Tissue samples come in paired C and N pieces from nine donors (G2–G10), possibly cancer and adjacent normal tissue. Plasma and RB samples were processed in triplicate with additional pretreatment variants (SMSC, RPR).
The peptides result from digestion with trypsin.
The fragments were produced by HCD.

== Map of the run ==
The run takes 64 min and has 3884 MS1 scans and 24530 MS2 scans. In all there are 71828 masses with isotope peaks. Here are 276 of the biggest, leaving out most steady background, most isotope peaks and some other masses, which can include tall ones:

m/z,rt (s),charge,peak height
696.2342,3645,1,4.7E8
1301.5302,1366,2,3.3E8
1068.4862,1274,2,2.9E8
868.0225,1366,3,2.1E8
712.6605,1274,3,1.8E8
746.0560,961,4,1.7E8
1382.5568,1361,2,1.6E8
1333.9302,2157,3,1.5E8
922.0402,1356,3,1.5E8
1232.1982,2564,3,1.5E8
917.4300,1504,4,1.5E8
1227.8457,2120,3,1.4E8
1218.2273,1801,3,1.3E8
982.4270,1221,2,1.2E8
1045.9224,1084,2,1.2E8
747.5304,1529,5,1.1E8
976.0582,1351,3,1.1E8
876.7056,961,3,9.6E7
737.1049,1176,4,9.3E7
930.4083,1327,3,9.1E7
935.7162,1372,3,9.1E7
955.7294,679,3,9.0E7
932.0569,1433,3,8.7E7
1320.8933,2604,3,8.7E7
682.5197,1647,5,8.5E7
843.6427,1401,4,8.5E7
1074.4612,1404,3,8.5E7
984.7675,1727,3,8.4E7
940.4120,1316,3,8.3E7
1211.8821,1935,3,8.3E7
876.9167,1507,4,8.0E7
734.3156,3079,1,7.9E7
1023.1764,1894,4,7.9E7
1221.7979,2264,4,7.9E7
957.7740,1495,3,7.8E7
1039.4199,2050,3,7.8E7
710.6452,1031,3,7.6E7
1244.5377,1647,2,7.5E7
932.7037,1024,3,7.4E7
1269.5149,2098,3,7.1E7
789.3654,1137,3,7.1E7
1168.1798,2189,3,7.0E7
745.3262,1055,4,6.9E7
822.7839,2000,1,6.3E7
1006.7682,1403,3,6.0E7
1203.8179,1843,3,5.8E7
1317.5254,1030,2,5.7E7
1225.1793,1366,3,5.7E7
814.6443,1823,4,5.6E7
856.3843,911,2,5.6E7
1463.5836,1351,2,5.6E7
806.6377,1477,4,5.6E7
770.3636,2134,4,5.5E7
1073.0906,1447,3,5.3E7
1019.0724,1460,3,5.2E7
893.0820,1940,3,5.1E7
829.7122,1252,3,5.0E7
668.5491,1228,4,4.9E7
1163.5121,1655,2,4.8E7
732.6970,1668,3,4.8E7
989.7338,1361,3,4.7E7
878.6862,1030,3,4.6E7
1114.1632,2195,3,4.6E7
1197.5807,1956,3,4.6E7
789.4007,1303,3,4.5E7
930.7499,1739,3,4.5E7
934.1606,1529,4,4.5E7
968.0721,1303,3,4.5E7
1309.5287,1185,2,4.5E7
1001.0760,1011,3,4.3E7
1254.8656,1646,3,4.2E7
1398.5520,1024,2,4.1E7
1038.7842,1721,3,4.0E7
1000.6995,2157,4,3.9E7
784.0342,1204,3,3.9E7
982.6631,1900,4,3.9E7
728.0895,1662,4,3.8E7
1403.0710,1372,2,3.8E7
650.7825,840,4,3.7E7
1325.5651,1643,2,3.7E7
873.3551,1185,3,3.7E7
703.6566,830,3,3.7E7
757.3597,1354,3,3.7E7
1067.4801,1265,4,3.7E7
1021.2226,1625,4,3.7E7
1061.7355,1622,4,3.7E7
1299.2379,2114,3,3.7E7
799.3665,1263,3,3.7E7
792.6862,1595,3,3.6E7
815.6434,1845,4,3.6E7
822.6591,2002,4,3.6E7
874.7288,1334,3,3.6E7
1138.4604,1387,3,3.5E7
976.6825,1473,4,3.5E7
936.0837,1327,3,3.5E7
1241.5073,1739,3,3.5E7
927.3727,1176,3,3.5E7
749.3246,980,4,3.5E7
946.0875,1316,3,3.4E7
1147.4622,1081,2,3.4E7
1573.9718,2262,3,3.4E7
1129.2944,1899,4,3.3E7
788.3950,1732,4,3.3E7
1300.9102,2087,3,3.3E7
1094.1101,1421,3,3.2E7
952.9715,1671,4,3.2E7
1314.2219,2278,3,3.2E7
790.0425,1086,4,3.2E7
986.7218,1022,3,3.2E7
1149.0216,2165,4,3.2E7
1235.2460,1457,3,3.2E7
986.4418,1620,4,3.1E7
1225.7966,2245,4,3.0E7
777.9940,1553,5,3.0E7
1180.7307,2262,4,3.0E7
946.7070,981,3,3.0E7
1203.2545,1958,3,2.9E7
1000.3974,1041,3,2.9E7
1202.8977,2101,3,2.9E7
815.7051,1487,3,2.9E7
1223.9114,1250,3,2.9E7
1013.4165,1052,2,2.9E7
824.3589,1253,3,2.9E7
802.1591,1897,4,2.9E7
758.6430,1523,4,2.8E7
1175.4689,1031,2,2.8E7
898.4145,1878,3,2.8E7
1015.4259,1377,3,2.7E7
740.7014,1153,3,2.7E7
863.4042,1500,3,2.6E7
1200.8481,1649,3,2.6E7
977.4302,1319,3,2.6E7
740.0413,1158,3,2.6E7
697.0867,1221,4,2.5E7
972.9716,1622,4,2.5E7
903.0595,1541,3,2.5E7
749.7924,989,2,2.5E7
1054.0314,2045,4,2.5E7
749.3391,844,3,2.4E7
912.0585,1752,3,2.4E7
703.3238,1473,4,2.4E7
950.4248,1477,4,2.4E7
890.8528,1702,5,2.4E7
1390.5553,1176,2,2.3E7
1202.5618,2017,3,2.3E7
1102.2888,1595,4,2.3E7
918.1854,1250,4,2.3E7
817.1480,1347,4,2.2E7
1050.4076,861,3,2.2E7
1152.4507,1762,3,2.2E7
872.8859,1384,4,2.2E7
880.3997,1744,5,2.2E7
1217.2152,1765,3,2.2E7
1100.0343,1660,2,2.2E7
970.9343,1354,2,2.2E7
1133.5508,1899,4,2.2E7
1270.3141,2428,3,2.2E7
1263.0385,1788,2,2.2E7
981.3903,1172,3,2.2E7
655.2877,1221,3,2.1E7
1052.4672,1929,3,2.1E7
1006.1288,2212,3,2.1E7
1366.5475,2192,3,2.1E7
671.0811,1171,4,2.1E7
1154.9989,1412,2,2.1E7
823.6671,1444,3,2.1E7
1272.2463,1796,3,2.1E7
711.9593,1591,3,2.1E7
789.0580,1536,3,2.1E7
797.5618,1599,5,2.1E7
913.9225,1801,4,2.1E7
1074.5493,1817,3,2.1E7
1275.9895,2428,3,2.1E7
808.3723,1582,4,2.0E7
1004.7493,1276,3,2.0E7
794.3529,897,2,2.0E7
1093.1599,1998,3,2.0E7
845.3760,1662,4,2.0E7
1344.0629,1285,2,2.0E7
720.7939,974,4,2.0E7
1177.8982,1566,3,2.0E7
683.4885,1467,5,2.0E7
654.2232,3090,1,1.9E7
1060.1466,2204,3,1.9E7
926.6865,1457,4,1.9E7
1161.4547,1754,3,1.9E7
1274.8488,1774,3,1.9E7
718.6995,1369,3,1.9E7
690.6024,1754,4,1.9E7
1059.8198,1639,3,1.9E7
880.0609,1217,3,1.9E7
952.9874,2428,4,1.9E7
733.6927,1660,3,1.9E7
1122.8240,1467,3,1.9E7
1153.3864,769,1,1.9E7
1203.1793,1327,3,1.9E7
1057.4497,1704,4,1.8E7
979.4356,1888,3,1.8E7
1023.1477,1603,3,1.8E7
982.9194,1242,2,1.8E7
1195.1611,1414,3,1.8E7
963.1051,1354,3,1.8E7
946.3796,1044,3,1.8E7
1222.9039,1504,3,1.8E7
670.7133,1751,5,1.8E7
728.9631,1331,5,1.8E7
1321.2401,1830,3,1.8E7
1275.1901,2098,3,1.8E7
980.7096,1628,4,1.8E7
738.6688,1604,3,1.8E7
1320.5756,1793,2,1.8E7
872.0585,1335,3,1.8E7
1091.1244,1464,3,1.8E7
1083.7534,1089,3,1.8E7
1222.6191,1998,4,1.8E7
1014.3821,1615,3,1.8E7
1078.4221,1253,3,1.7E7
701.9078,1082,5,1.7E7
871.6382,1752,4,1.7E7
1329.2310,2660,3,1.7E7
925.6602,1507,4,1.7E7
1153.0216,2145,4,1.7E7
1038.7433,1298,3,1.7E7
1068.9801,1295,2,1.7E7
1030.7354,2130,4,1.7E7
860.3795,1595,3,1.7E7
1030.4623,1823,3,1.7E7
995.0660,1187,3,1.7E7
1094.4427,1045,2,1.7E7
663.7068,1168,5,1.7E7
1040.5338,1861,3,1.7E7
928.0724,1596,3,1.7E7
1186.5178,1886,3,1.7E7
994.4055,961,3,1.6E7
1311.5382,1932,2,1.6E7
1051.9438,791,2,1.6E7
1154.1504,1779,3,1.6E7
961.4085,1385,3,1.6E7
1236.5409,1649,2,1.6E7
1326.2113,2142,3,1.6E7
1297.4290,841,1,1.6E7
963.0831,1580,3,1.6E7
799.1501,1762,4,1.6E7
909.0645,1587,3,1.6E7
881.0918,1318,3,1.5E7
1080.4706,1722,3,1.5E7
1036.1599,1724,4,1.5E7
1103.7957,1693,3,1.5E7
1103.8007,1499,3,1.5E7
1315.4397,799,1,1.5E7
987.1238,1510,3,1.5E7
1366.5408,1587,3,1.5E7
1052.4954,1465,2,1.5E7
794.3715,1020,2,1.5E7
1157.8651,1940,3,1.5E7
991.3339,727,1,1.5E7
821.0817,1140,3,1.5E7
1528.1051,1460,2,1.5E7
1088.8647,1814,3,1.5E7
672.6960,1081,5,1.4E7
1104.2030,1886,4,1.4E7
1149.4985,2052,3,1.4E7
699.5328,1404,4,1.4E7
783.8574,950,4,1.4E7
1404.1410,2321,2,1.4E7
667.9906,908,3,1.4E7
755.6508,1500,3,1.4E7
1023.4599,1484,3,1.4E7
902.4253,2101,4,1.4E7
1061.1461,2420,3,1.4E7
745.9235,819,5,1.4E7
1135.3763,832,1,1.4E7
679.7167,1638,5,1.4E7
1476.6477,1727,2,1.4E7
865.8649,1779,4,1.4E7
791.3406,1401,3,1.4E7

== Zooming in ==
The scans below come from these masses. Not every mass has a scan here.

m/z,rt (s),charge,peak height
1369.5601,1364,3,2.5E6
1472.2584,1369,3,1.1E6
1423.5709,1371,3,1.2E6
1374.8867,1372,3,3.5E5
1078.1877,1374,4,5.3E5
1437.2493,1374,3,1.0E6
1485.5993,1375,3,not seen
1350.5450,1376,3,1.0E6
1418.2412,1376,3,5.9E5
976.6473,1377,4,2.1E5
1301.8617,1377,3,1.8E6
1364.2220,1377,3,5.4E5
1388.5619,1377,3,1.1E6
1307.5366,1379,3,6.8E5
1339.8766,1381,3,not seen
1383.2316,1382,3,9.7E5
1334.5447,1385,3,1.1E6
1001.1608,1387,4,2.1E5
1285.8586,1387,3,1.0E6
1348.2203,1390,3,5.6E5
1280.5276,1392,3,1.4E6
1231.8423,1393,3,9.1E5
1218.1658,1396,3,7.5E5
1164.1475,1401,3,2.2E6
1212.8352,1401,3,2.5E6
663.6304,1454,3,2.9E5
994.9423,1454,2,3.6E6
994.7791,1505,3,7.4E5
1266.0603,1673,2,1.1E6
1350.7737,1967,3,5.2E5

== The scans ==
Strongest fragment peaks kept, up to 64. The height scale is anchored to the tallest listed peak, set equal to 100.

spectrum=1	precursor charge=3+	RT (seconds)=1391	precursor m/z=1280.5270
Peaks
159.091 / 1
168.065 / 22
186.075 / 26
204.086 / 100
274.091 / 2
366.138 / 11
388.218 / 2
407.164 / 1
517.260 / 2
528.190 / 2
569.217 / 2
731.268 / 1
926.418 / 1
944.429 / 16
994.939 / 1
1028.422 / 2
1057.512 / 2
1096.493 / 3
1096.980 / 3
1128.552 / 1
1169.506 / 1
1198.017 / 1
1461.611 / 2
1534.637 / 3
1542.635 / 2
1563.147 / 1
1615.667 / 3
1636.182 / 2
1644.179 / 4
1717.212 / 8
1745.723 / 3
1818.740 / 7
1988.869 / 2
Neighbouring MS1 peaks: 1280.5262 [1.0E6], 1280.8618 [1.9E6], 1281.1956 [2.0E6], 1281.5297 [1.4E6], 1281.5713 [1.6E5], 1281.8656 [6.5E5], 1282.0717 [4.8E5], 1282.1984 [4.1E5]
Suggested sequence: WN[Glycan:HexNAc6Hex3Fuc1]NTGC[Carbamidomethyl]QALPSQDEGPSK
Reliability: good
Peaks accounted for: imm(W) = 159.091 | ox HexNAc-2H2O = 168.065 | ox HexNAc-H2O = 186.075 | ox HexNAc = 204.086 | ox HexHexNAc = 366.138 | y_4 = 388.218 | y_5 = 517.260 | ox Hex2HexNAc = 528.190 | y_9-H2O = 926.418 | y_9 = 944.429 | Y0++ = 994.939 | b_9-NH3 = 1028.422 | y_10 = 1057.512 | y_11 = 1128.552 | Y1+Fuc++ = 1169.506 | Y2++ = 1198.017 | Y0 = 1988.869

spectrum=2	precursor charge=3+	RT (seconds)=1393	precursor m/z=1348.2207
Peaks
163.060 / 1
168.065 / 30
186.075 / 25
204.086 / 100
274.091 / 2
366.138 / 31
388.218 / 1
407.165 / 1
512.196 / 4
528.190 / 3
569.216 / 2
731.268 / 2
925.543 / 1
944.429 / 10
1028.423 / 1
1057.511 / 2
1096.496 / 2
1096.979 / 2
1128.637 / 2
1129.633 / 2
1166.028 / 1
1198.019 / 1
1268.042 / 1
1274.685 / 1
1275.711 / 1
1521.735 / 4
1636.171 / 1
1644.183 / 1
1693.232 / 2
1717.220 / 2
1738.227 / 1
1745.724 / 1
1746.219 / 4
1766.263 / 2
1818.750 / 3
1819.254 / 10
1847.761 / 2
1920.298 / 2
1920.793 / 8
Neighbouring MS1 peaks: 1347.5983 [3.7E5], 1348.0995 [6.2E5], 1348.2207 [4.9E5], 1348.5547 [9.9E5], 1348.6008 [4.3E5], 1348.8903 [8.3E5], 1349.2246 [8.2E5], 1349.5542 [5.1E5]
Suggested sequence: unassigned

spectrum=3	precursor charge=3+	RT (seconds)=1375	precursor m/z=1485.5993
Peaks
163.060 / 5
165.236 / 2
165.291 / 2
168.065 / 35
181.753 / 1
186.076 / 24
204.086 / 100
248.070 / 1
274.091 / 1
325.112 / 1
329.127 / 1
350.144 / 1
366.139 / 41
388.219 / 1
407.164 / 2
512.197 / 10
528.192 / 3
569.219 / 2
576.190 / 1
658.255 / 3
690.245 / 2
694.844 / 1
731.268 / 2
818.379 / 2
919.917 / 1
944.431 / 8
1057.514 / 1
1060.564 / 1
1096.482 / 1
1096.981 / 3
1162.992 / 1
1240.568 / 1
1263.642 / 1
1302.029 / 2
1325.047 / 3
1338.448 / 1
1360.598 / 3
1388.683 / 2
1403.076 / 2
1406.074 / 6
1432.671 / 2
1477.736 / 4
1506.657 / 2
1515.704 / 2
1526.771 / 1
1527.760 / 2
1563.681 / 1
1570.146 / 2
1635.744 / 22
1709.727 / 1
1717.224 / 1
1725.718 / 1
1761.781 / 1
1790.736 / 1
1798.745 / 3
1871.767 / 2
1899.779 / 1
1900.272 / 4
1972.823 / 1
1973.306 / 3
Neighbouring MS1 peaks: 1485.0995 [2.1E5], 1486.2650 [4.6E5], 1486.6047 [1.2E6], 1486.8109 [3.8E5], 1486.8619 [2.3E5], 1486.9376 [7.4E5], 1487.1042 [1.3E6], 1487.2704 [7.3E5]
Suggested sequence: unknown

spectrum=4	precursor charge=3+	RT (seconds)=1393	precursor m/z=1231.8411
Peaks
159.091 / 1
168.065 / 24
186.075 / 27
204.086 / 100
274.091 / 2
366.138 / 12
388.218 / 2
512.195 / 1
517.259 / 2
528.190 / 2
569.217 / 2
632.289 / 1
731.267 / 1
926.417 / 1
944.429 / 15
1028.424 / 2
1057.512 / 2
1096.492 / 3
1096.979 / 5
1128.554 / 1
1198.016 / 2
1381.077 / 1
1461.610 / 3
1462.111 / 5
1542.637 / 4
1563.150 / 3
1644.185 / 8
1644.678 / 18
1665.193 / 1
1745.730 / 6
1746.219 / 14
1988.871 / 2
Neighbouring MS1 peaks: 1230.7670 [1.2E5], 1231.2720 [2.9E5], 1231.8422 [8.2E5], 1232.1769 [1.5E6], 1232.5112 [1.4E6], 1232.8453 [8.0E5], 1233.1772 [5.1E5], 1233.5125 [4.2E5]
Suggested sequence: WNNTGC[Carbamidomethyl]QALPSQDEGPSK carrying about 1705 Da of N-glycan of unsettled composition
Reliability: good
Peaks accounted for: imm(W) = 159.091 | ox HexNAc-2H2O = 168.065 | ox HexNAc-H2O = 186.075 | ox HexNAc = 204.086 | ox HexHexNAc = 366.138 | y_4 = 388.218 | y_5 = 517.259 | ox Hex2HexNAc = 528.190 | y_6 = 632.289 | y_9-H2O = 926.417 | y_9 = 944.429 | b_9-NH3 = 1028.424 | y_10 = 1057.512 | y_11 = 1128.554 | Y2++ = 1198.016 | Y0 = 1988.871

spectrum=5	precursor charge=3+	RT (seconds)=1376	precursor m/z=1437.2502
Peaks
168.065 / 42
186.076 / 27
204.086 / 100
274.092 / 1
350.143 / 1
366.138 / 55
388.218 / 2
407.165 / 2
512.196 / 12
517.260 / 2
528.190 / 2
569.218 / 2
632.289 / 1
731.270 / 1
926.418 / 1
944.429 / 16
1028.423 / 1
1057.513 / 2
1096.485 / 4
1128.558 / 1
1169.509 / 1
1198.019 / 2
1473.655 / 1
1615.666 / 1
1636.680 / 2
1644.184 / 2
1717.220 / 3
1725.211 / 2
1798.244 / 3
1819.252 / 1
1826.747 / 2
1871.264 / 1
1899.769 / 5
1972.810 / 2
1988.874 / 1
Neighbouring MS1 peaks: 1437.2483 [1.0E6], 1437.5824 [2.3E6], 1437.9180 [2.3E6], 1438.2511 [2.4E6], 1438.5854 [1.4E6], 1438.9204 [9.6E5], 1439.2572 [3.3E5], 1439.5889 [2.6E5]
Suggested sequence: WNNTGC[Carbamidomethyl]QALPSQDEGPSK with an N-glycan of about 2321 Da, composition not settled
Reliability: good
Peaks accounted for: ox HexNAc-2H2O = 168.065 | ox HexNAc-H2O = 186.076 | ox HexNAc = 204.086 | ox HexHexNAc = 366.138 | y_4 = 388.218 | ox HexHexNAcFuc = 512.196 | y_5 = 517.260 | ox Hex2HexNAc = 528.190 | y_6 = 632.289 | y_9-H2O = 926.418 | y_9 = 944.429 | b_9-NH3 = 1028.423 | y_10 = 1057.513 | Y1++ = 1096.485 | y_11 = 1128.558 | Y1+Fuc++ = 1169.509 | Y2++ = 1198.019 | y_14 = 1473.655 | Y0 = 1988.874

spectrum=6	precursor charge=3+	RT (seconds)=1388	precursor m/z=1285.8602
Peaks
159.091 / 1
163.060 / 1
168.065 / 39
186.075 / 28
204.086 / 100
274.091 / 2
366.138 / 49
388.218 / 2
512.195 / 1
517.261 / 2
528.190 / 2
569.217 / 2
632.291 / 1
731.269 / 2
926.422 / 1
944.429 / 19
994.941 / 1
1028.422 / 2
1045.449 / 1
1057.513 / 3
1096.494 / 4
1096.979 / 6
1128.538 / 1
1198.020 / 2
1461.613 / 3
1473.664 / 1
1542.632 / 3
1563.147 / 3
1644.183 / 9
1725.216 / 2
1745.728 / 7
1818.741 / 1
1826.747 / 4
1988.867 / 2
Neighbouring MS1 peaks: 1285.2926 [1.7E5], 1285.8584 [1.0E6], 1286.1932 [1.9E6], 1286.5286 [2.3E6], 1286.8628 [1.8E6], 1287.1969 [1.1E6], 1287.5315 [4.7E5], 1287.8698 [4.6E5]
Suggested sequence: WNNTGC[Carbamidomethyl]QALPSQDEGPSK with an N-glycan of about 1867 Da, composition not settled
Reliability: good
Peaks accounted for: imm(W) = 159.091 | ox HexNAc-2H2O = 168.065 | ox HexNAc-H2O = 186.075 | ox HexNAc = 204.086 | ox HexHexNAc = 366.138 | y_4 = 388.218 | y_5 = 517.261 | ox Hex2HexNAc = 528.190 | y_6 = 632.291 | y_9-H2O = 926.422 | y_9 = 944.429 | Y0++ = 994.941 | b_9-NH3 = 1028.422 | b_9 = 1045.449 | y_10 = 1057.513 | Y2++ = 1198.020 | y_14 = 1473.664 | Y0 = 1988.867

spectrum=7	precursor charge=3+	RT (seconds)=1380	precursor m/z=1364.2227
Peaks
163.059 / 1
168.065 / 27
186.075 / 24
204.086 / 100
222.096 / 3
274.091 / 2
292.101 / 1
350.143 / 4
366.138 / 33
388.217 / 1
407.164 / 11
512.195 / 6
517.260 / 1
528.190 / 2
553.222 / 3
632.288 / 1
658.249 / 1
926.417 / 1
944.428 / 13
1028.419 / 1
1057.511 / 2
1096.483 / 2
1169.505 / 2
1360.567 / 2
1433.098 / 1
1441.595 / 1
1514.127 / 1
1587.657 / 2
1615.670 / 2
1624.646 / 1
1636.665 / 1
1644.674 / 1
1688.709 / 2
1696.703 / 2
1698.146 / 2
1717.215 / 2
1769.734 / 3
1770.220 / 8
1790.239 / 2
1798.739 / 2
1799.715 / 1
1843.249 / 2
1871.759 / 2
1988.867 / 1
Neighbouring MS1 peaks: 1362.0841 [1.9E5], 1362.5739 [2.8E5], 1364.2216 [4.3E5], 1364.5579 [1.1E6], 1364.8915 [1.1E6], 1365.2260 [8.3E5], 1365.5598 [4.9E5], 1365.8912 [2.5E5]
Suggested sequence: WN[Glycan:HexNAc5Hex4Fuc1NeuAc1]NTGC[Carbamidomethyl]QALPSQDEGPSK via the M+1 peak
Reliability: good
Peaks accounted for: ox HexNAc-2H2O = 168.065 | ox HexNAc-H2O = 186.075 | ox HexNAc = 204.086 | ox NeuAc-H2O = 274.091 | ox NeuAc = 292.101 | ox HexHexNAc = 366.138 | y_4 = 388.217 | ox HexHexNAcFuc = 512.195 | y_5 = 517.260 | ox Hex2HexNAc = 528.190 | y_6 = 632.288 | y_9-H2O = 926.417 | y_9 = 944.428 | b_9-NH3 = 1028.419 | y_10 = 1057.511 | Y1++ = 1096.483 | Y1+Fuc++ = 1169.505 | Y0 = 1988.867

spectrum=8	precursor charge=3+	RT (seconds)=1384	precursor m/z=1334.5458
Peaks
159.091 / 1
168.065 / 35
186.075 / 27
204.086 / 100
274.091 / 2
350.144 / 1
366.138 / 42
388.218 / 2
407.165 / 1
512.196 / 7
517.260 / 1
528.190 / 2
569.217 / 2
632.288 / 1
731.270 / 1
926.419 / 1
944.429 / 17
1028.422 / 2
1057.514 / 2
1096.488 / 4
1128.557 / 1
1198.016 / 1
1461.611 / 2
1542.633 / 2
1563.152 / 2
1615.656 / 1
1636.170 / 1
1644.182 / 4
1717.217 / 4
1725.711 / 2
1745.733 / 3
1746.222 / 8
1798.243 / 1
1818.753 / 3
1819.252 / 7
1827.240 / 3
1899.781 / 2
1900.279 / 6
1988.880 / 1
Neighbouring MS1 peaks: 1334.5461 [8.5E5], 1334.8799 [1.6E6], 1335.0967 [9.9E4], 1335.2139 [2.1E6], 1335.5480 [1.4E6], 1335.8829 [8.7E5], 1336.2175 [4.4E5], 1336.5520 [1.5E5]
Suggested sequence: WN[Glycan:HexNAc6Hex4Fuc1]NTGC[Carbamidomethyl]QALPSQDEGPSK
Reliability: good
Peaks accounted for: imm(W) = 159.091 | ox HexNAc-2H2O = 168.065 | ox HexNAc-H2O = 186.075 | ox HexNAc = 204.086 | ox HexHexNAc = 366.138 | y_4 = 388.218 | ox HexHexNAcFuc = 512.196 | y_5 = 517.260 | ox Hex2HexNAc = 528.190 | y_6 = 632.288 | y_9-H2O = 926.419 | y_9 = 944.429 | b_9-NH3 = 1028.422 | y_10 = 1057.514 | Y1++ = 1096.488 | y_11 = 1128.557 | Y2++ = 1198.016 | Y0 = 1988.880

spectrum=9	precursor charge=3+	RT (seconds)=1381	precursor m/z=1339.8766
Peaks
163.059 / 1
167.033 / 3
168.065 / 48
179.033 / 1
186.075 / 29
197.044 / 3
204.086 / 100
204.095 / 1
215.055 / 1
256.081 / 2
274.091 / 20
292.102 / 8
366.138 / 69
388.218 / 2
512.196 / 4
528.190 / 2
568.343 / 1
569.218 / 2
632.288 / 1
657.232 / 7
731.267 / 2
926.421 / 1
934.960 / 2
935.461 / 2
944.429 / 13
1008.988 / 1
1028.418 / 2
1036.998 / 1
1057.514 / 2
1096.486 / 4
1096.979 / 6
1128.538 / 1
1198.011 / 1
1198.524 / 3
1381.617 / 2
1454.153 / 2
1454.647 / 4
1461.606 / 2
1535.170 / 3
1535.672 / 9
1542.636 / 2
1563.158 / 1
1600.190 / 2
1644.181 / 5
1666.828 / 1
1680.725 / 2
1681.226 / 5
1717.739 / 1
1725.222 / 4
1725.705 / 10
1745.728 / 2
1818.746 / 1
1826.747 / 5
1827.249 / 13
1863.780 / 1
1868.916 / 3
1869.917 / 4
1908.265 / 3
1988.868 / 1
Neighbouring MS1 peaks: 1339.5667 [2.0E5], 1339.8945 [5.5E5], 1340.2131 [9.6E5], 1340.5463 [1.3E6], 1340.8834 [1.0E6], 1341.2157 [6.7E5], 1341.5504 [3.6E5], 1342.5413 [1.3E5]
Suggested sequence: WNNTGC[Carbamidomethyl]QALPSQDEGPSK plus an N-glycan near 2029 Da; its composition is open
Reliability: good
Peaks accounted for: ox HexNAc-2H2O = 168.065 | ox HexNAc-H2O = 186.075 | ox HexNAc = 204.086 | ox HexHexNAc = 366.138 | y_4 = 388.218 | ox Hex2HexNAc = 528.190 | y_6 = 632.288 | y_9-H2O = 926.421 | y_9 = 944.429 | b_9-NH3 = 1028.418 | y_10 = 1057.514 | Y1++ = 1096.486 | Y1++ isotope = 1096.979 | Y2++ = 1198.011 | Y0 = 1988.868

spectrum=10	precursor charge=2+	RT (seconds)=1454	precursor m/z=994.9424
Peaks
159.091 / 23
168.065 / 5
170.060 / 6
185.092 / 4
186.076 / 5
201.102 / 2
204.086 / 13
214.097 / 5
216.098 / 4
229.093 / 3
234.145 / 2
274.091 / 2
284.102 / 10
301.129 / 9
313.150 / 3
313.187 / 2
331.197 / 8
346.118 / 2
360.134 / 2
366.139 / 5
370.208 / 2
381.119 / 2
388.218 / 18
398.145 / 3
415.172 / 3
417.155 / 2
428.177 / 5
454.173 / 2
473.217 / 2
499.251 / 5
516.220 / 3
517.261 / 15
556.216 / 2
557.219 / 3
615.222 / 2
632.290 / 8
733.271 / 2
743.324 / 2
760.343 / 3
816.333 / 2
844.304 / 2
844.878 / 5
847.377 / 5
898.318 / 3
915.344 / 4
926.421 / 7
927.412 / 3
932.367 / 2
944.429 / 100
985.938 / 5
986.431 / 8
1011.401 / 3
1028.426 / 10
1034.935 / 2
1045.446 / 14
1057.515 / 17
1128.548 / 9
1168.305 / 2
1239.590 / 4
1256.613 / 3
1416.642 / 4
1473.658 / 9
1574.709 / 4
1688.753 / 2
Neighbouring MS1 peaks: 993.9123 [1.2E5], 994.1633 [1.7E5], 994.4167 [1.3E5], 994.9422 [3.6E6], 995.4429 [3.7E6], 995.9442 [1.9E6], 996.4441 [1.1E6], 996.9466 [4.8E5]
Suggested sequence: WNNTGC[Carbamidomethyl]QALPSQDEGPSK
Reliability: firm
Peaks accounted for: imm(W) = 159.091 | internal-PS = 185.092 | internal-NT = 216.098 | internal-NN = 229.093 | y_2 = 234.145 | b_2-NH3 = 284.102 | b_2 = 301.129 | internal-PSQ = 313.150 | y_3-H2O = 313.187 | y_3 = 331.197 | internal-GC[Carbamidomethyl]Q = 346.118 | internal-C[Carbamidomethyl]QA = 360.134 | y_4-H2O = 370.208 | y_4 = 388.218 | b_3-NH3 = 398.145 | b_3 = 415.172 | internal-GC[Carbamidomethyl]QA = 417.155 | internal-PSQD = 428.177 | internal-C[Carbamidomethyl]QAL = 473.217 | y_5-H2O = 499.251 | b_4 = 516.220 | y_5 = 517.261 | b_5-NH3 = 556.216 | internal-PSQDE = 557.219 | y_6 = 632.290 | b_6 = 733.271 | y_7-NH3 = 743.324 | y_7 = 760.343 | b_7-NH3 = 844.304 | y_16++ = 844.878 | y_8 = 847.377 | b_8-NH3 = 915.344 | y_9-H2O = 926.421 | y_9-NH3 = 927.412 | b_8 = 932.367 | y_9 = 944.429 | parent-H2O++ = 985.938 | parent-NH3++ = 986.431 | b_9-NH3 = 1028.426 | b_9 = 1045.446 | y_10 = 1057.515 | y_11 = 1128.548 | y_12-NH3 = 1239.590 | y_12 = 1256.613 | y_13 = 1416.642 | y_14 = 1473.658 | y_15 = 1574.709 | y_16 = 1688.753

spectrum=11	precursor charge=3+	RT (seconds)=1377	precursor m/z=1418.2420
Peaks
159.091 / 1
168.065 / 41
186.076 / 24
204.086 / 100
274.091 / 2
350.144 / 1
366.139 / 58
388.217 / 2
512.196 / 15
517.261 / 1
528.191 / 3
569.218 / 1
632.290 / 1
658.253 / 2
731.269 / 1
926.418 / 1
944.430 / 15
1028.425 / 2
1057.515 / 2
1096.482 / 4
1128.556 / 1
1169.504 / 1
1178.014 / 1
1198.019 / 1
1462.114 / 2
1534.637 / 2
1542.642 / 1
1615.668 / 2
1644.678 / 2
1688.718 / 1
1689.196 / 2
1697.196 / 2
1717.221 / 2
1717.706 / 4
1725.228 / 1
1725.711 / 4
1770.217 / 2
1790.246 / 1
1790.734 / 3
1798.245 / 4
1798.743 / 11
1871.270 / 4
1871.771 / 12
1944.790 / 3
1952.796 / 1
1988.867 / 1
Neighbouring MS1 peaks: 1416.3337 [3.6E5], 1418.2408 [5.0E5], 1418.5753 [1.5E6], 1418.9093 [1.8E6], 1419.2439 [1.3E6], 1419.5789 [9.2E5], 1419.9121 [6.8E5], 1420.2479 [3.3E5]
Suggested sequence: WNNTGC[Carbamidomethyl]QALPSQDEGPSK plus an N-glycan near 2264 Da; its composition is open
Reliability: good
Peaks accounted for: imm(W) = 159.091 | ox HexNAc-2H2O = 168.065 | ox HexNAc-H2O = 186.076 | ox HexNAc = 204.086 | ox HexHexNAc = 366.139 | y_4 = 388.217 | ox HexHexNAcFuc = 512.196 | y_5 = 517.261 | ox Hex2HexNAc = 528.191 | y_6 = 632.290 | y_9-H2O = 926.418 | y_9 = 944.430 | b_9-NH3 = 1028.425 | y_10 = 1057.515 | Y1++ = 1096.482 | y_11 = 1128.556 | Y1+Fuc++ = 1169.504 | Y2++ = 1198.019 | Y0 = 1988.867

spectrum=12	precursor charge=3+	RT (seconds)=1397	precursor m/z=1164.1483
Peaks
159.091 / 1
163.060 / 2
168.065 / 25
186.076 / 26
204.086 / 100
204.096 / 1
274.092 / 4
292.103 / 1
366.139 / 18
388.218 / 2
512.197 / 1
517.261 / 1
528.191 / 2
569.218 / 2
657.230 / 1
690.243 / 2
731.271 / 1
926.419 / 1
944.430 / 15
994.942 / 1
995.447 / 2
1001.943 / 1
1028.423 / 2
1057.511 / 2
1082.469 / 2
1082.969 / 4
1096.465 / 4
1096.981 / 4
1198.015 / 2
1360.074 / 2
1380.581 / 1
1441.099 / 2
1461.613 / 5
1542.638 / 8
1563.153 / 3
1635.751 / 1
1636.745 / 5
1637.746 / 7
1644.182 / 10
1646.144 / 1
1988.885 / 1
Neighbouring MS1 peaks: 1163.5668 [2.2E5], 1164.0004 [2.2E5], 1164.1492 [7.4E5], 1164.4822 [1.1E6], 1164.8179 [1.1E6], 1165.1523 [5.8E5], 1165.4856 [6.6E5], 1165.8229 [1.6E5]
Suggested sequence: WNNTGC[Carbamidomethyl]QALPSQDEGPSK plus an N-glycan near 1502 Da; its composition is open
Reliability: good
Peaks accounted for: imm(W) = 159.091 | ox HexNAc-2H2O = 168.065 | ox HexNAc-H2O = 186.076 | ox HexNAc = 204.086 | ox HexHexNAc = 366.139 | y_4 = 388.218 | y_5 = 517.261 | ox Hex2HexNAc = 528.191 | y_9-H2O = 926.419 | y_9 = 944.430 | Y0++ = 994.942 | Y0++ isotope = 995.447 | b_9-NH3 = 1028.423 | y_10 = 1057.511 | Y1++ = 1096.465 | Y2++ = 1198.015 | Y4++ = 1360.074 | Y5++ = 1441.099 | Y0 = 1988.885

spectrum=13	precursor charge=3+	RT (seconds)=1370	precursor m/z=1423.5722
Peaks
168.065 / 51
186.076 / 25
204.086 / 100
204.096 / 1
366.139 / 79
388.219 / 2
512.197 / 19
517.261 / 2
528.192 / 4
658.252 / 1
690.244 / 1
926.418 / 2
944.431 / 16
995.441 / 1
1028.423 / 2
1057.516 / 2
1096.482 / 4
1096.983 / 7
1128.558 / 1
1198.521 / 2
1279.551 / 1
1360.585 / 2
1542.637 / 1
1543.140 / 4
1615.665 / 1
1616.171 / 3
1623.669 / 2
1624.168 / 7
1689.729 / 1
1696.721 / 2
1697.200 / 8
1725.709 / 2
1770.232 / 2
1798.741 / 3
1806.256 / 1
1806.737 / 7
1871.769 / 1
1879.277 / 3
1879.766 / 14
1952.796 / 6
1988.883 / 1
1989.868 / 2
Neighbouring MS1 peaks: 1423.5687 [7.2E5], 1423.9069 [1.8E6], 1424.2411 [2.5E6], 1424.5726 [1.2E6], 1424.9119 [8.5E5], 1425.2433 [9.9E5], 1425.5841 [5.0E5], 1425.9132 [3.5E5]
Suggested sequence: WNNTGC[Carbamidomethyl]QALPSQDEGPSK plus an N-glycan near 2280 Da; its composition is open
Reliability: good
Peaks accounted for: ox HexNAc-2H2O = 168.065 | ox HexNAc-H2O = 186.076 | ox HexNAc = 204.086 | ox HexHexNAc = 366.139 | y_4 = 388.219 | ox HexHexNAcFuc = 512.197 | y_5 = 517.261 | ox Hex2HexNAc = 528.192 | y_9-H2O = 926.418 | y_9 = 944.431 | b_9-NH3 = 1028.423 | y_10 = 1057.516 | Y1++ = 1096.482 | Y1++ isotope = 1096.983 | y_11 = 1128.558 | Y0 = 1988.883

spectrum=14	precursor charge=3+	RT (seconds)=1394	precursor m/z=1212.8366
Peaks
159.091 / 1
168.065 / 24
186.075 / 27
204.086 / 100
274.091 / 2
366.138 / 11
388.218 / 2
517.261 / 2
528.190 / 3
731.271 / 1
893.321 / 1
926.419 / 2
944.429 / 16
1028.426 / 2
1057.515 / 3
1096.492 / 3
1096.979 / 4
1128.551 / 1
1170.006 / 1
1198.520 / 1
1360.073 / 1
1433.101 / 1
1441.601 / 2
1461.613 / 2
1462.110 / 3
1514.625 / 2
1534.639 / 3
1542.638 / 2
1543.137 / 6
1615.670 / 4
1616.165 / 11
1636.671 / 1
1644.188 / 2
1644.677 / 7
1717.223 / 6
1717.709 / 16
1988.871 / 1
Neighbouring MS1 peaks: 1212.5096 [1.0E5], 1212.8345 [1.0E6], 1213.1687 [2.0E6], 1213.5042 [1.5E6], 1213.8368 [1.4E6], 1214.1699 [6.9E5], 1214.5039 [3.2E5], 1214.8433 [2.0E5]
Suggested sequence: WNNTGC[Carbamidomethyl]QALPSQDEGPSK, glycosylated (about 1648 Da of glycan, composition uncertain)
Reliability: good
Peaks accounted for: imm(W) = 159.091 | ox HexNAc-2H2O = 168.065 | ox HexNAc-H2O = 186.075 | ox HexNAc = 204.086 | ox HexHexNAc = 366.138 | y_4 = 388.218 | y_5 = 517.261 | ox Hex2HexNAc = 528.190 | y_9-H2O = 926.419 | y_9 = 944.429 | b_9-NH3 = 1028.426 | y_10 = 1057.515 | y_11 = 1128.551 | Y4++ = 1360.073 | Y0 = 1988.871

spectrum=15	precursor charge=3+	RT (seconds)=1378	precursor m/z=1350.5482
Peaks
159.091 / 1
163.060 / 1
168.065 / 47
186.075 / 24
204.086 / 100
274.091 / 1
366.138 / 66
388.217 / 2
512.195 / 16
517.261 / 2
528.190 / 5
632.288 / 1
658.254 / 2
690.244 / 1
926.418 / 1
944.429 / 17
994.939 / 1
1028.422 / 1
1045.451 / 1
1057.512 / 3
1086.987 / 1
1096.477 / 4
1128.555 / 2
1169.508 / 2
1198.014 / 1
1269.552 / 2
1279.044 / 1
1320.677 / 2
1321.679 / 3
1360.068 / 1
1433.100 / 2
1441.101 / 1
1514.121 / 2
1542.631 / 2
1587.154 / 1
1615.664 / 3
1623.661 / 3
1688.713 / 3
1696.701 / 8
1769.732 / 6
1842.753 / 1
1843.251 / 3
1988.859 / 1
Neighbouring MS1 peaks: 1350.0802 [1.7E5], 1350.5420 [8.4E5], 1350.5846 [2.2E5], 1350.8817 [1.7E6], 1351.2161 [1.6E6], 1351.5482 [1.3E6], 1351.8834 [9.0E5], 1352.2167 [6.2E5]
Suggested sequence: WNNTGC[Carbamidomethyl]QALPSQDEGPSK plus an N-glycan near 2061 Da; its composition is open
Reliability: good
Peaks accounted for: imm(W) = 159.091 | ox HexNAc-2H2O = 168.065 | ox HexNAc-H2O = 186.075 | ox HexNAc = 204.086 | ox HexHexNAc = 366.138 | y_4 = 388.217 | ox HexHexNAcFuc = 512.195 | y_5 = 517.261 | ox Hex2HexNAc = 528.190 | y_6 = 632.288 | y_9-H2O = 926.418 | y_9 = 944.429 | Y0++ = 994.939 | b_9-NH3 = 1028.422 | b_9 = 1045.451 | y_10 = 1057.512 | Y1++ = 1096.477 | y_11 = 1128.555 | Y1+Fuc++ = 1169.508 | Y2++ = 1198.014 | Y3++ = 1279.044 | Y4++ = 1360.068 | Y5++ = 1441.101 | b_17 = 1842.753 | Y0 = 1988.859

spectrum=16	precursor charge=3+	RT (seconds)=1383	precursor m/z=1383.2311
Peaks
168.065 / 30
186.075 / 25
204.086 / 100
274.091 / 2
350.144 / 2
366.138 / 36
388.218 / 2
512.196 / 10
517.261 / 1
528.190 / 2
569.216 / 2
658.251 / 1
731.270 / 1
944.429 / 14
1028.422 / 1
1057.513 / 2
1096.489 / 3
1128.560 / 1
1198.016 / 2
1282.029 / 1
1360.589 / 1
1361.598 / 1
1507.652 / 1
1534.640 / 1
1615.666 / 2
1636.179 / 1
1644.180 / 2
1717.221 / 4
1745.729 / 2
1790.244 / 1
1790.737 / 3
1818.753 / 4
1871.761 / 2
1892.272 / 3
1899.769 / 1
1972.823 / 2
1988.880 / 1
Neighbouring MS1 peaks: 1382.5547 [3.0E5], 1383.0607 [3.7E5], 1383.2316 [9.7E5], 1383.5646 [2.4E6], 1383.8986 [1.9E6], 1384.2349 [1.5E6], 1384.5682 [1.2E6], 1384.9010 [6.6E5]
Suggested sequence: WNNTGC[Carbamidomethyl]QALPSQDEGPSK carrying about 2159 Da of N-glycan of unsettled composition
Reliability: good
Peaks accounted for: ox HexNAc-2H2O = 168.065 | ox HexNAc-H2O = 186.075 | ox HexNAc = 204.086 | ox HexHexNAc = 366.138 | y_4 = 388.218 | ox HexHexNAcFuc = 512.196 | y_5 = 517.261 | ox Hex2HexNAc = 528.190 | y_9 = 944.429 | b_9-NH3 = 1028.422 | y_10 = 1057.513 | y_11 = 1128.560 | Y2++ = 1198.016 | Y0 = 1988.880

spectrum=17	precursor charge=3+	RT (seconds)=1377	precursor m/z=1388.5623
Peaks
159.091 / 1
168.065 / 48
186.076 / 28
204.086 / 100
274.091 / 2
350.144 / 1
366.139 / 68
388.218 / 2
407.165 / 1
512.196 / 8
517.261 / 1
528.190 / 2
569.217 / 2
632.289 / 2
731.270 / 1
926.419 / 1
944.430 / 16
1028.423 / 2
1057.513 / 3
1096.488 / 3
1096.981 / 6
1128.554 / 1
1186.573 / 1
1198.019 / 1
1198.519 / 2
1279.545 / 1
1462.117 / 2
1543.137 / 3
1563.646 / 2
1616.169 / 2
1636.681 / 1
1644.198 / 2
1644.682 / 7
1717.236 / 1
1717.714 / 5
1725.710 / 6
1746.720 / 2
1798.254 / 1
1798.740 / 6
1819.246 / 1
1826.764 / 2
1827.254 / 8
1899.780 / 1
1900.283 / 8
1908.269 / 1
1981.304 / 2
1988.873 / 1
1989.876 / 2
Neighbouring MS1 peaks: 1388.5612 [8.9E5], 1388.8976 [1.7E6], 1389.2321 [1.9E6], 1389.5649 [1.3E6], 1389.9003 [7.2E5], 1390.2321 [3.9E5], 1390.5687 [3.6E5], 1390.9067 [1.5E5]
Suggested sequence: WN[Glycan:HexNAc6Hex5Fuc1]NTGC[Carbamidomethyl]QALPSQDEGPSK
Reliability: good
Peaks accounted for: imm(W) = 159.091 | ox HexNAc-2H2O = 168.065 | ox HexNAc-H2O = 186.076 | ox HexNAc = 204.086 | ox HexHexNAc = 366.139 | y_4 = 388.218 | ox HexHexNAcFuc = 512.196 | y_5 = 517.261 | ox Hex2HexNAc = 528.190 | y_6 = 632.289 | y_9-H2O = 926.419 | y_9 = 944.430 | b_9-NH3 = 1028.423 | y_10 = 1057.513 | Y1++ = 1096.488 | Y1++ isotope = 1096.981 | y_11 = 1128.554 | Y2++ = 1198.019 | Y2++ isotope = 1198.519 | Y0 = 1988.873 | Y0 isotope = 1989.876

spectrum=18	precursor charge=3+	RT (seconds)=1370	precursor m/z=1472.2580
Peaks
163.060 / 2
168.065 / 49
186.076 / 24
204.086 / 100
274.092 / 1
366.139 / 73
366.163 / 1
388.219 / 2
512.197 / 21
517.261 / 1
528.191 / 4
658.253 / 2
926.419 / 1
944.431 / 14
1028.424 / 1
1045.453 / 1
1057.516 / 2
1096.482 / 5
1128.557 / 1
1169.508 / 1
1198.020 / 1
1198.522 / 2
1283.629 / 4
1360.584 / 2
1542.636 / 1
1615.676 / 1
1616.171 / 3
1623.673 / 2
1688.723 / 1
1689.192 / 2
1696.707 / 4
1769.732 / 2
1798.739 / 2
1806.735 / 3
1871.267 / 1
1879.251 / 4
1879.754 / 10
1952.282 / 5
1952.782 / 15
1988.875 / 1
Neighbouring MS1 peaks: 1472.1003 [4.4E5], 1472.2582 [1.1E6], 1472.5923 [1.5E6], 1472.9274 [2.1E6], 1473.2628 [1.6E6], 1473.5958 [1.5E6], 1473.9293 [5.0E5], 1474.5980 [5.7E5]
Suggested sequence: WNNTGC[Carbamidomethyl]QALPSQDEGPSK, glycosylated (about 2426 Da of glycan, composition uncertain)
Reliability: good
Peaks accounted for: ox HexNAc-2H2O = 168.065 | ox HexNAc-H2O = 186.076 | ox HexNAc = 204.086 | ox HexHexNAc = 366.139 | y_4 = 388.219 | ox HexHexNAcFuc = 512.197 | y_5 = 517.261 | ox Hex2HexNAc = 528.191 | y_9-H2O = 926.419 | y_9 = 944.431 | b_9-NH3 = 1028.424 | b_9 = 1045.453 | y_10 = 1057.516 | Y1++ = 1096.482 | y_11 = 1128.557 | Y1+Fuc++ = 1169.508 | Y2++ = 1198.020 | Y2++ isotope = 1198.522 | Y0 = 1988.875

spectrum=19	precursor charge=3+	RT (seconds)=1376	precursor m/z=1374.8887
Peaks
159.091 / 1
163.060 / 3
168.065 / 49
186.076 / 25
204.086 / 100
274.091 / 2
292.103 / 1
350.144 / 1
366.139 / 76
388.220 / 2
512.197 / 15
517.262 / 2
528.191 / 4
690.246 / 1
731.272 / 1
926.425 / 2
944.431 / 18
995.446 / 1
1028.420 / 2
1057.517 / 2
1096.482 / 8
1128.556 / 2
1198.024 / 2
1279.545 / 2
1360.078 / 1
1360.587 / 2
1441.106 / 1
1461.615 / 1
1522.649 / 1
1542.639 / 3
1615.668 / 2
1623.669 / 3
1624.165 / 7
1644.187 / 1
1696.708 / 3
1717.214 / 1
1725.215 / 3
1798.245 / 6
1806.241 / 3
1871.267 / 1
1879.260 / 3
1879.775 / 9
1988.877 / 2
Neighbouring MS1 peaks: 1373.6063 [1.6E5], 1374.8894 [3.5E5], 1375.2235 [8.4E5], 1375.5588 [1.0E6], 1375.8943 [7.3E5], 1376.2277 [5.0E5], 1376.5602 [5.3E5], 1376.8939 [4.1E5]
Suggested sequence: WNNTGC[Carbamidomethyl]QALPSQDEGPSK carrying about 2134 Da of N-glycan of unsettled composition
Reliability: good
Peaks accounted for: imm(W) = 159.091 | ox HexNAc-2H2O = 168.065 | ox HexNAc-H2O = 186.076 | ox HexNAc = 204.086 | ox HexHexNAc = 366.139 | y_4 = 388.220 | ox HexHexNAcFuc = 512.197 | y_5 = 517.262 | ox Hex2HexNAc = 528.191 | y_9-H2O = 926.425 | y_9 = 944.431 | b_9-NH3 = 1028.420 | y_10 = 1057.517 | Y1++ = 1096.482 | y_11 = 1128.556 | Y2++ = 1198.024 | Y4++ = 1360.078 | Y4++ isotope = 1360.587 | Y5++ = 1441.106 | Y0 = 1988.877

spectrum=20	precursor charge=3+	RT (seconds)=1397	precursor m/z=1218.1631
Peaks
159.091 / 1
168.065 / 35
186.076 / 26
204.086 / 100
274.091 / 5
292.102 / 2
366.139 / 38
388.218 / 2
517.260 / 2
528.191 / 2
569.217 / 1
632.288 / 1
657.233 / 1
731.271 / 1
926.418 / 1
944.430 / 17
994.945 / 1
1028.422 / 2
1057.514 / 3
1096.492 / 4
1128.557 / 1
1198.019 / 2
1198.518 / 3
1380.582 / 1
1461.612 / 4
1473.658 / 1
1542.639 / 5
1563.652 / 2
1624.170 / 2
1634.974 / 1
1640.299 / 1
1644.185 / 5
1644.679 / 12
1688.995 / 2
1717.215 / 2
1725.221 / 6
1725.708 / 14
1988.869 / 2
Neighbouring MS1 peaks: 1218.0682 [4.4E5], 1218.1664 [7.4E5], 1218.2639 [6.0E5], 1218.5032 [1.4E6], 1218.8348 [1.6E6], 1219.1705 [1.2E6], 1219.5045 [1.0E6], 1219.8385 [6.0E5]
Suggested sequence: WNNTGC[Carbamidomethyl]QALPSQDEGPSK, glycosylated (about 1664 Da of glycan, composition uncertain)
Reliability: good
Peaks accounted for: imm(W) = 159.091 | ox HexNAc-2H2O = 168.065 | ox HexNAc-H2O = 186.076 | ox HexNAc = 204.086 | ox HexHexNAc = 366.139 | y_4 = 388.218 | y_5 = 517.260 | ox Hex2HexNAc = 528.191 | y_6 = 632.288 | y_9-H2O = 926.418 | y_9 = 944.430 | Y0++ = 994.945 | b_9-NH3 = 1028.422 | y_10 = 1057.514 | y_11 = 1128.557 | Y2++ = 1198.019 | Y2++ isotope = 1198.518 | y_14 = 1473.658 | Y0 = 1988.869

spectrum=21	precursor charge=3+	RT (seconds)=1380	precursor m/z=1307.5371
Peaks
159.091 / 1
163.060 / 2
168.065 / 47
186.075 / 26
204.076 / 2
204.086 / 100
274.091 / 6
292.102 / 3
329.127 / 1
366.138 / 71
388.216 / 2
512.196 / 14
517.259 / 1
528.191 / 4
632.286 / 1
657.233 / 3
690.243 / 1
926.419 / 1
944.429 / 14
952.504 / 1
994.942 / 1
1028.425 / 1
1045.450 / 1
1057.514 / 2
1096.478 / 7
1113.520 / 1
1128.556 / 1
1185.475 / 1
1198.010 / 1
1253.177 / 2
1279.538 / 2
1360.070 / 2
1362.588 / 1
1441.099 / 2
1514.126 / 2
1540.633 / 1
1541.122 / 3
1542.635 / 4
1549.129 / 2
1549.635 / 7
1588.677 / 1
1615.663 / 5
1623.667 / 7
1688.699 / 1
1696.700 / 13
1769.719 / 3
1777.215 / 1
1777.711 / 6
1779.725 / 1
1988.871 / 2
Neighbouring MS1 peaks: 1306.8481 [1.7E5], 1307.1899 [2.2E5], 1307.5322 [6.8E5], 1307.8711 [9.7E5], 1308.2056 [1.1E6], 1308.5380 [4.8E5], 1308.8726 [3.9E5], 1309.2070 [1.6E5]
Suggested sequence: WNNTGC[Carbamidomethyl]QALPSQDEGPSK with an N-glycan of about 1931 Da, composition not settled, taking the precursor as the M+1 isotope peak
Reliability: good
Peaks accounted for: imm(W) = 159.091 | ox HexNAc-2H2O = 168.065 | ox HexNAc-H2O = 186.075 | ox HexNAc = 204.086 | ox HexHexNAc = 366.138 | y_4 = 388.216 | ox HexHexNAcFuc = 512.196 | y_5 = 517.259 | ox Hex2HexNAc = 528.191 | y_6 = 632.286 | y_9-H2O = 926.419 | y_9 = 944.429 | Y0++ = 994.942 | b_9-NH3 = 1028.425 | b_9 = 1045.450 | y_10 = 1057.514 | Y1++ = 1096.478 | y_11 = 1128.556 | Y2++ = 1198.010 | Y4++ = 1360.070 | Y5++ = 1441.099 | Y0 = 1988.871

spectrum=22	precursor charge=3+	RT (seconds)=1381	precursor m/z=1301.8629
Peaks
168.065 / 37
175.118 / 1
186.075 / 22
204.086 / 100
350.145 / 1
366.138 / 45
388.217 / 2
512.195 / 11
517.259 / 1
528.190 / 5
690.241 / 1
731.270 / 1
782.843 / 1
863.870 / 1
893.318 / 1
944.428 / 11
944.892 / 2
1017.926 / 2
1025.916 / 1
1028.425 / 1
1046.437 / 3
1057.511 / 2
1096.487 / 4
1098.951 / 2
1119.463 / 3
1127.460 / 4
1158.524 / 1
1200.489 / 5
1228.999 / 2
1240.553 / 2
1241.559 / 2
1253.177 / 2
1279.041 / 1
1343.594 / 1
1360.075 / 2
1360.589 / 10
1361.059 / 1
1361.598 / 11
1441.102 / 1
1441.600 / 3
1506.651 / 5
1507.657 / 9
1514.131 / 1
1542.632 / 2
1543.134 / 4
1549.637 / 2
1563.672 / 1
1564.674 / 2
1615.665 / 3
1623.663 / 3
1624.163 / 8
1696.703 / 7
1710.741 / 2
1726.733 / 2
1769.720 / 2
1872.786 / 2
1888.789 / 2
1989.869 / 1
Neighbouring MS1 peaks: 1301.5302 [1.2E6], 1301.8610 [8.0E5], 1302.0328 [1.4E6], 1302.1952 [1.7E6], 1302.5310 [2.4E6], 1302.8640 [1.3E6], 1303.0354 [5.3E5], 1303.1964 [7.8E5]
Suggested sequence: WNNTGC[Carbamidomethyl]QALPSQDEGPSK plus an N-glycan near 1915 Da; its composition is open
Reliability: good
Peaks accounted for: ox HexNAc-2H2O = 168.065 | ox HexNAc-H2O = 186.075 | ox HexNAc = 204.086 | ox HexHexNAc = 366.138 | y_4 = 388.217 | ox HexHexNAcFuc = 512.195 | y_5 = 517.259 | ox Hex2HexNAc = 528.190 | y_9 = 944.428 | b_9-NH3 = 1028.425 | y_10 = 1057.511 | Y1++ = 1096.487 | Y3++ = 1279.041 | Y4++ = 1360.075 | Y5++ = 1441.102 | Y5++ isotope = 1441.600

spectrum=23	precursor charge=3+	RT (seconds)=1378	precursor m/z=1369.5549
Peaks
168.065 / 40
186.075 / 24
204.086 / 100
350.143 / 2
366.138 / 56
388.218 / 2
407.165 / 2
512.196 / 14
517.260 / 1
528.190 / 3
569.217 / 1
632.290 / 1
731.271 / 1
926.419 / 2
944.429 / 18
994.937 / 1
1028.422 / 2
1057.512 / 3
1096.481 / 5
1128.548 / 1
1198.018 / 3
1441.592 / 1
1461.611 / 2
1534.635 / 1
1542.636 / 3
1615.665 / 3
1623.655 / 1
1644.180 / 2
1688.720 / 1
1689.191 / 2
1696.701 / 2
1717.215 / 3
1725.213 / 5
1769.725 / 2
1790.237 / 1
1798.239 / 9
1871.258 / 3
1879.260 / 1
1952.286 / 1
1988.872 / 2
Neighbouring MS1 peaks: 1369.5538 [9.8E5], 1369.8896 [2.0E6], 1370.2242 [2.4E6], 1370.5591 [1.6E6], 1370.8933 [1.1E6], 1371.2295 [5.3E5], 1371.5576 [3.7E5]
Suggested sequence: WNNTGC[Carbamidomethyl]QALPSQDEGPSK carrying about 2118 Da of N-glycan of unsettled composition
Reliability: good
Peaks accounted for: ox HexNAc-2H2O = 168.065 | ox HexNAc-H2O = 186.075 | ox HexNAc = 204.086 | ox HexHexNAc = 366.138 | y_4 = 388.218 | ox HexHexNAcFuc = 512.196 | y_5 = 517.260 | ox Hex2HexNAc = 528.190 | y_6 = 632.290 | y_9-H2O = 926.419 | y_9 = 944.429 | Y0++ = 994.937 | b_9-NH3 = 1028.422 | y_10 = 1057.512 | Y1++ = 1096.481 | y_11 = 1128.548 | Y2++ = 1198.018 | Y0 = 1988.872

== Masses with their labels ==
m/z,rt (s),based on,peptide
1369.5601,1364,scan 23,WNNTGC[Carbamidomethyl]QALPSQDEGPSK plus an N-glycan near 2118 Da; its composition is open
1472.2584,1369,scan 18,WNNTGC[Carbamidomethyl]QALPSQDEGPSK plus an N-glycan near 2426 Da; its composition is open
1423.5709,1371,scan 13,WNNTGC[Carbamidomethyl]QALPSQDEGPSK carrying about 2280 Da of N-glycan of unsettled composition
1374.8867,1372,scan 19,WNNTGC[Carbamidomethyl]QALPSQDEGPSK plus an N-glycan near 2134 Da; its composition is open
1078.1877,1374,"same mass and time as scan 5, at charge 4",WNNTGC[Carbamidomethyl]QALPSQDEGPSK carrying about 2321 Da of N-glycan of unsettled composition
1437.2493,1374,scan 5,"WNNTGC[Carbamidomethyl]QALPSQDEGPSK, glycosylated (about 2321 Da of glycan, composition uncertain)"
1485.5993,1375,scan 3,not assigned
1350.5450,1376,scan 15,WNNTGC[Carbamidomethyl]QALPSQDEGPSK plus an N-glycan near 2061 Da; its composition is open
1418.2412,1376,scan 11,"WNNTGC[Carbamidomethyl]QALPSQDEGPSK, glycosylated (about 2264 Da of glycan, composition uncertain)"
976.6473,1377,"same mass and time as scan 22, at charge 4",WNNTGC[Carbamidomethyl]QALPSQDEGPSK plus an N-glycan near 1915 Da; its composition is open
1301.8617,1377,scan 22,WNNTGC[Carbamidomethyl]QALPSQDEGPSK plus an N-glycan near 1915 Da; its composition is open
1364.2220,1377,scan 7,WN[Glycan:HexNAc5Hex4Fuc1NeuAc1]NTGC[Carbamidomethyl]QALPSQDEGPSK via the M+1 peak
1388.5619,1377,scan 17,WN[Glycan:HexNAc6Hex5Fuc1]NTGC[Carbamidomethyl]QALPSQDEGPSK
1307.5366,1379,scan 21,"WNNTGC[Carbamidomethyl]QALPSQDEGPSK plus an N-glycan near 1931 Da; its composition is open, taking the precursor as the M+1 isotope peak"
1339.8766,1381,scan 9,WNNTGC[Carbamidomethyl]QALPSQDEGPSK plus an N-glycan near 2029 Da; its composition is open
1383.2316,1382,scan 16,WNNTGC[Carbamidomethyl]QALPSQDEGPSK carrying about 2159 Da of N-glycan of unsettled composition
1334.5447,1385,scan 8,WN[Glycan:HexNAc6Hex4Fuc1]NTGC[Carbamidomethyl]QALPSQDEGPSK
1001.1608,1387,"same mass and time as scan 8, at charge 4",WN[Glycan:HexNAc6Hex4Fuc1]NTGC[Carbamidomethyl]QALPSQDEGPSK
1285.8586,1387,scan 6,WNNTGC[Carbamidomethyl]QALPSQDEGPSK plus an N-glycan near 1867 Da; its composition is open
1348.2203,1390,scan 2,not assigned
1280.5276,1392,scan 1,WN[Glycan:HexNAc6Hex3Fuc1]NTGC[Carbamidomethyl]QALPSQDEGPSK
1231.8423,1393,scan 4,"WNNTGC[Carbamidomethyl]QALPSQDEGPSK with an N-glycan of about 1705 Da, composition not settled"
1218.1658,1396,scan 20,WNNTGC[Carbamidomethyl]QALPSQDEGPSK plus an N-glycan near 1664 Da; its composition is open
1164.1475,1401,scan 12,"WNNTGC[Carbamidomethyl]QALPSQDEGPSK with an N-glycan of about 1502 Da, composition not settled"
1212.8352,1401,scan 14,WNNTGC[Carbamidomethyl]QALPSQDEGPSK carrying about 1648 Da of N-glycan of unsettled composition
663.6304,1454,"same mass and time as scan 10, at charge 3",WNNTGC[Carbamidomethyl]QALPSQDEGPSK
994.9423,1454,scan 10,WNNTGC[Carbamidomethyl]QALPSQDEGPSK
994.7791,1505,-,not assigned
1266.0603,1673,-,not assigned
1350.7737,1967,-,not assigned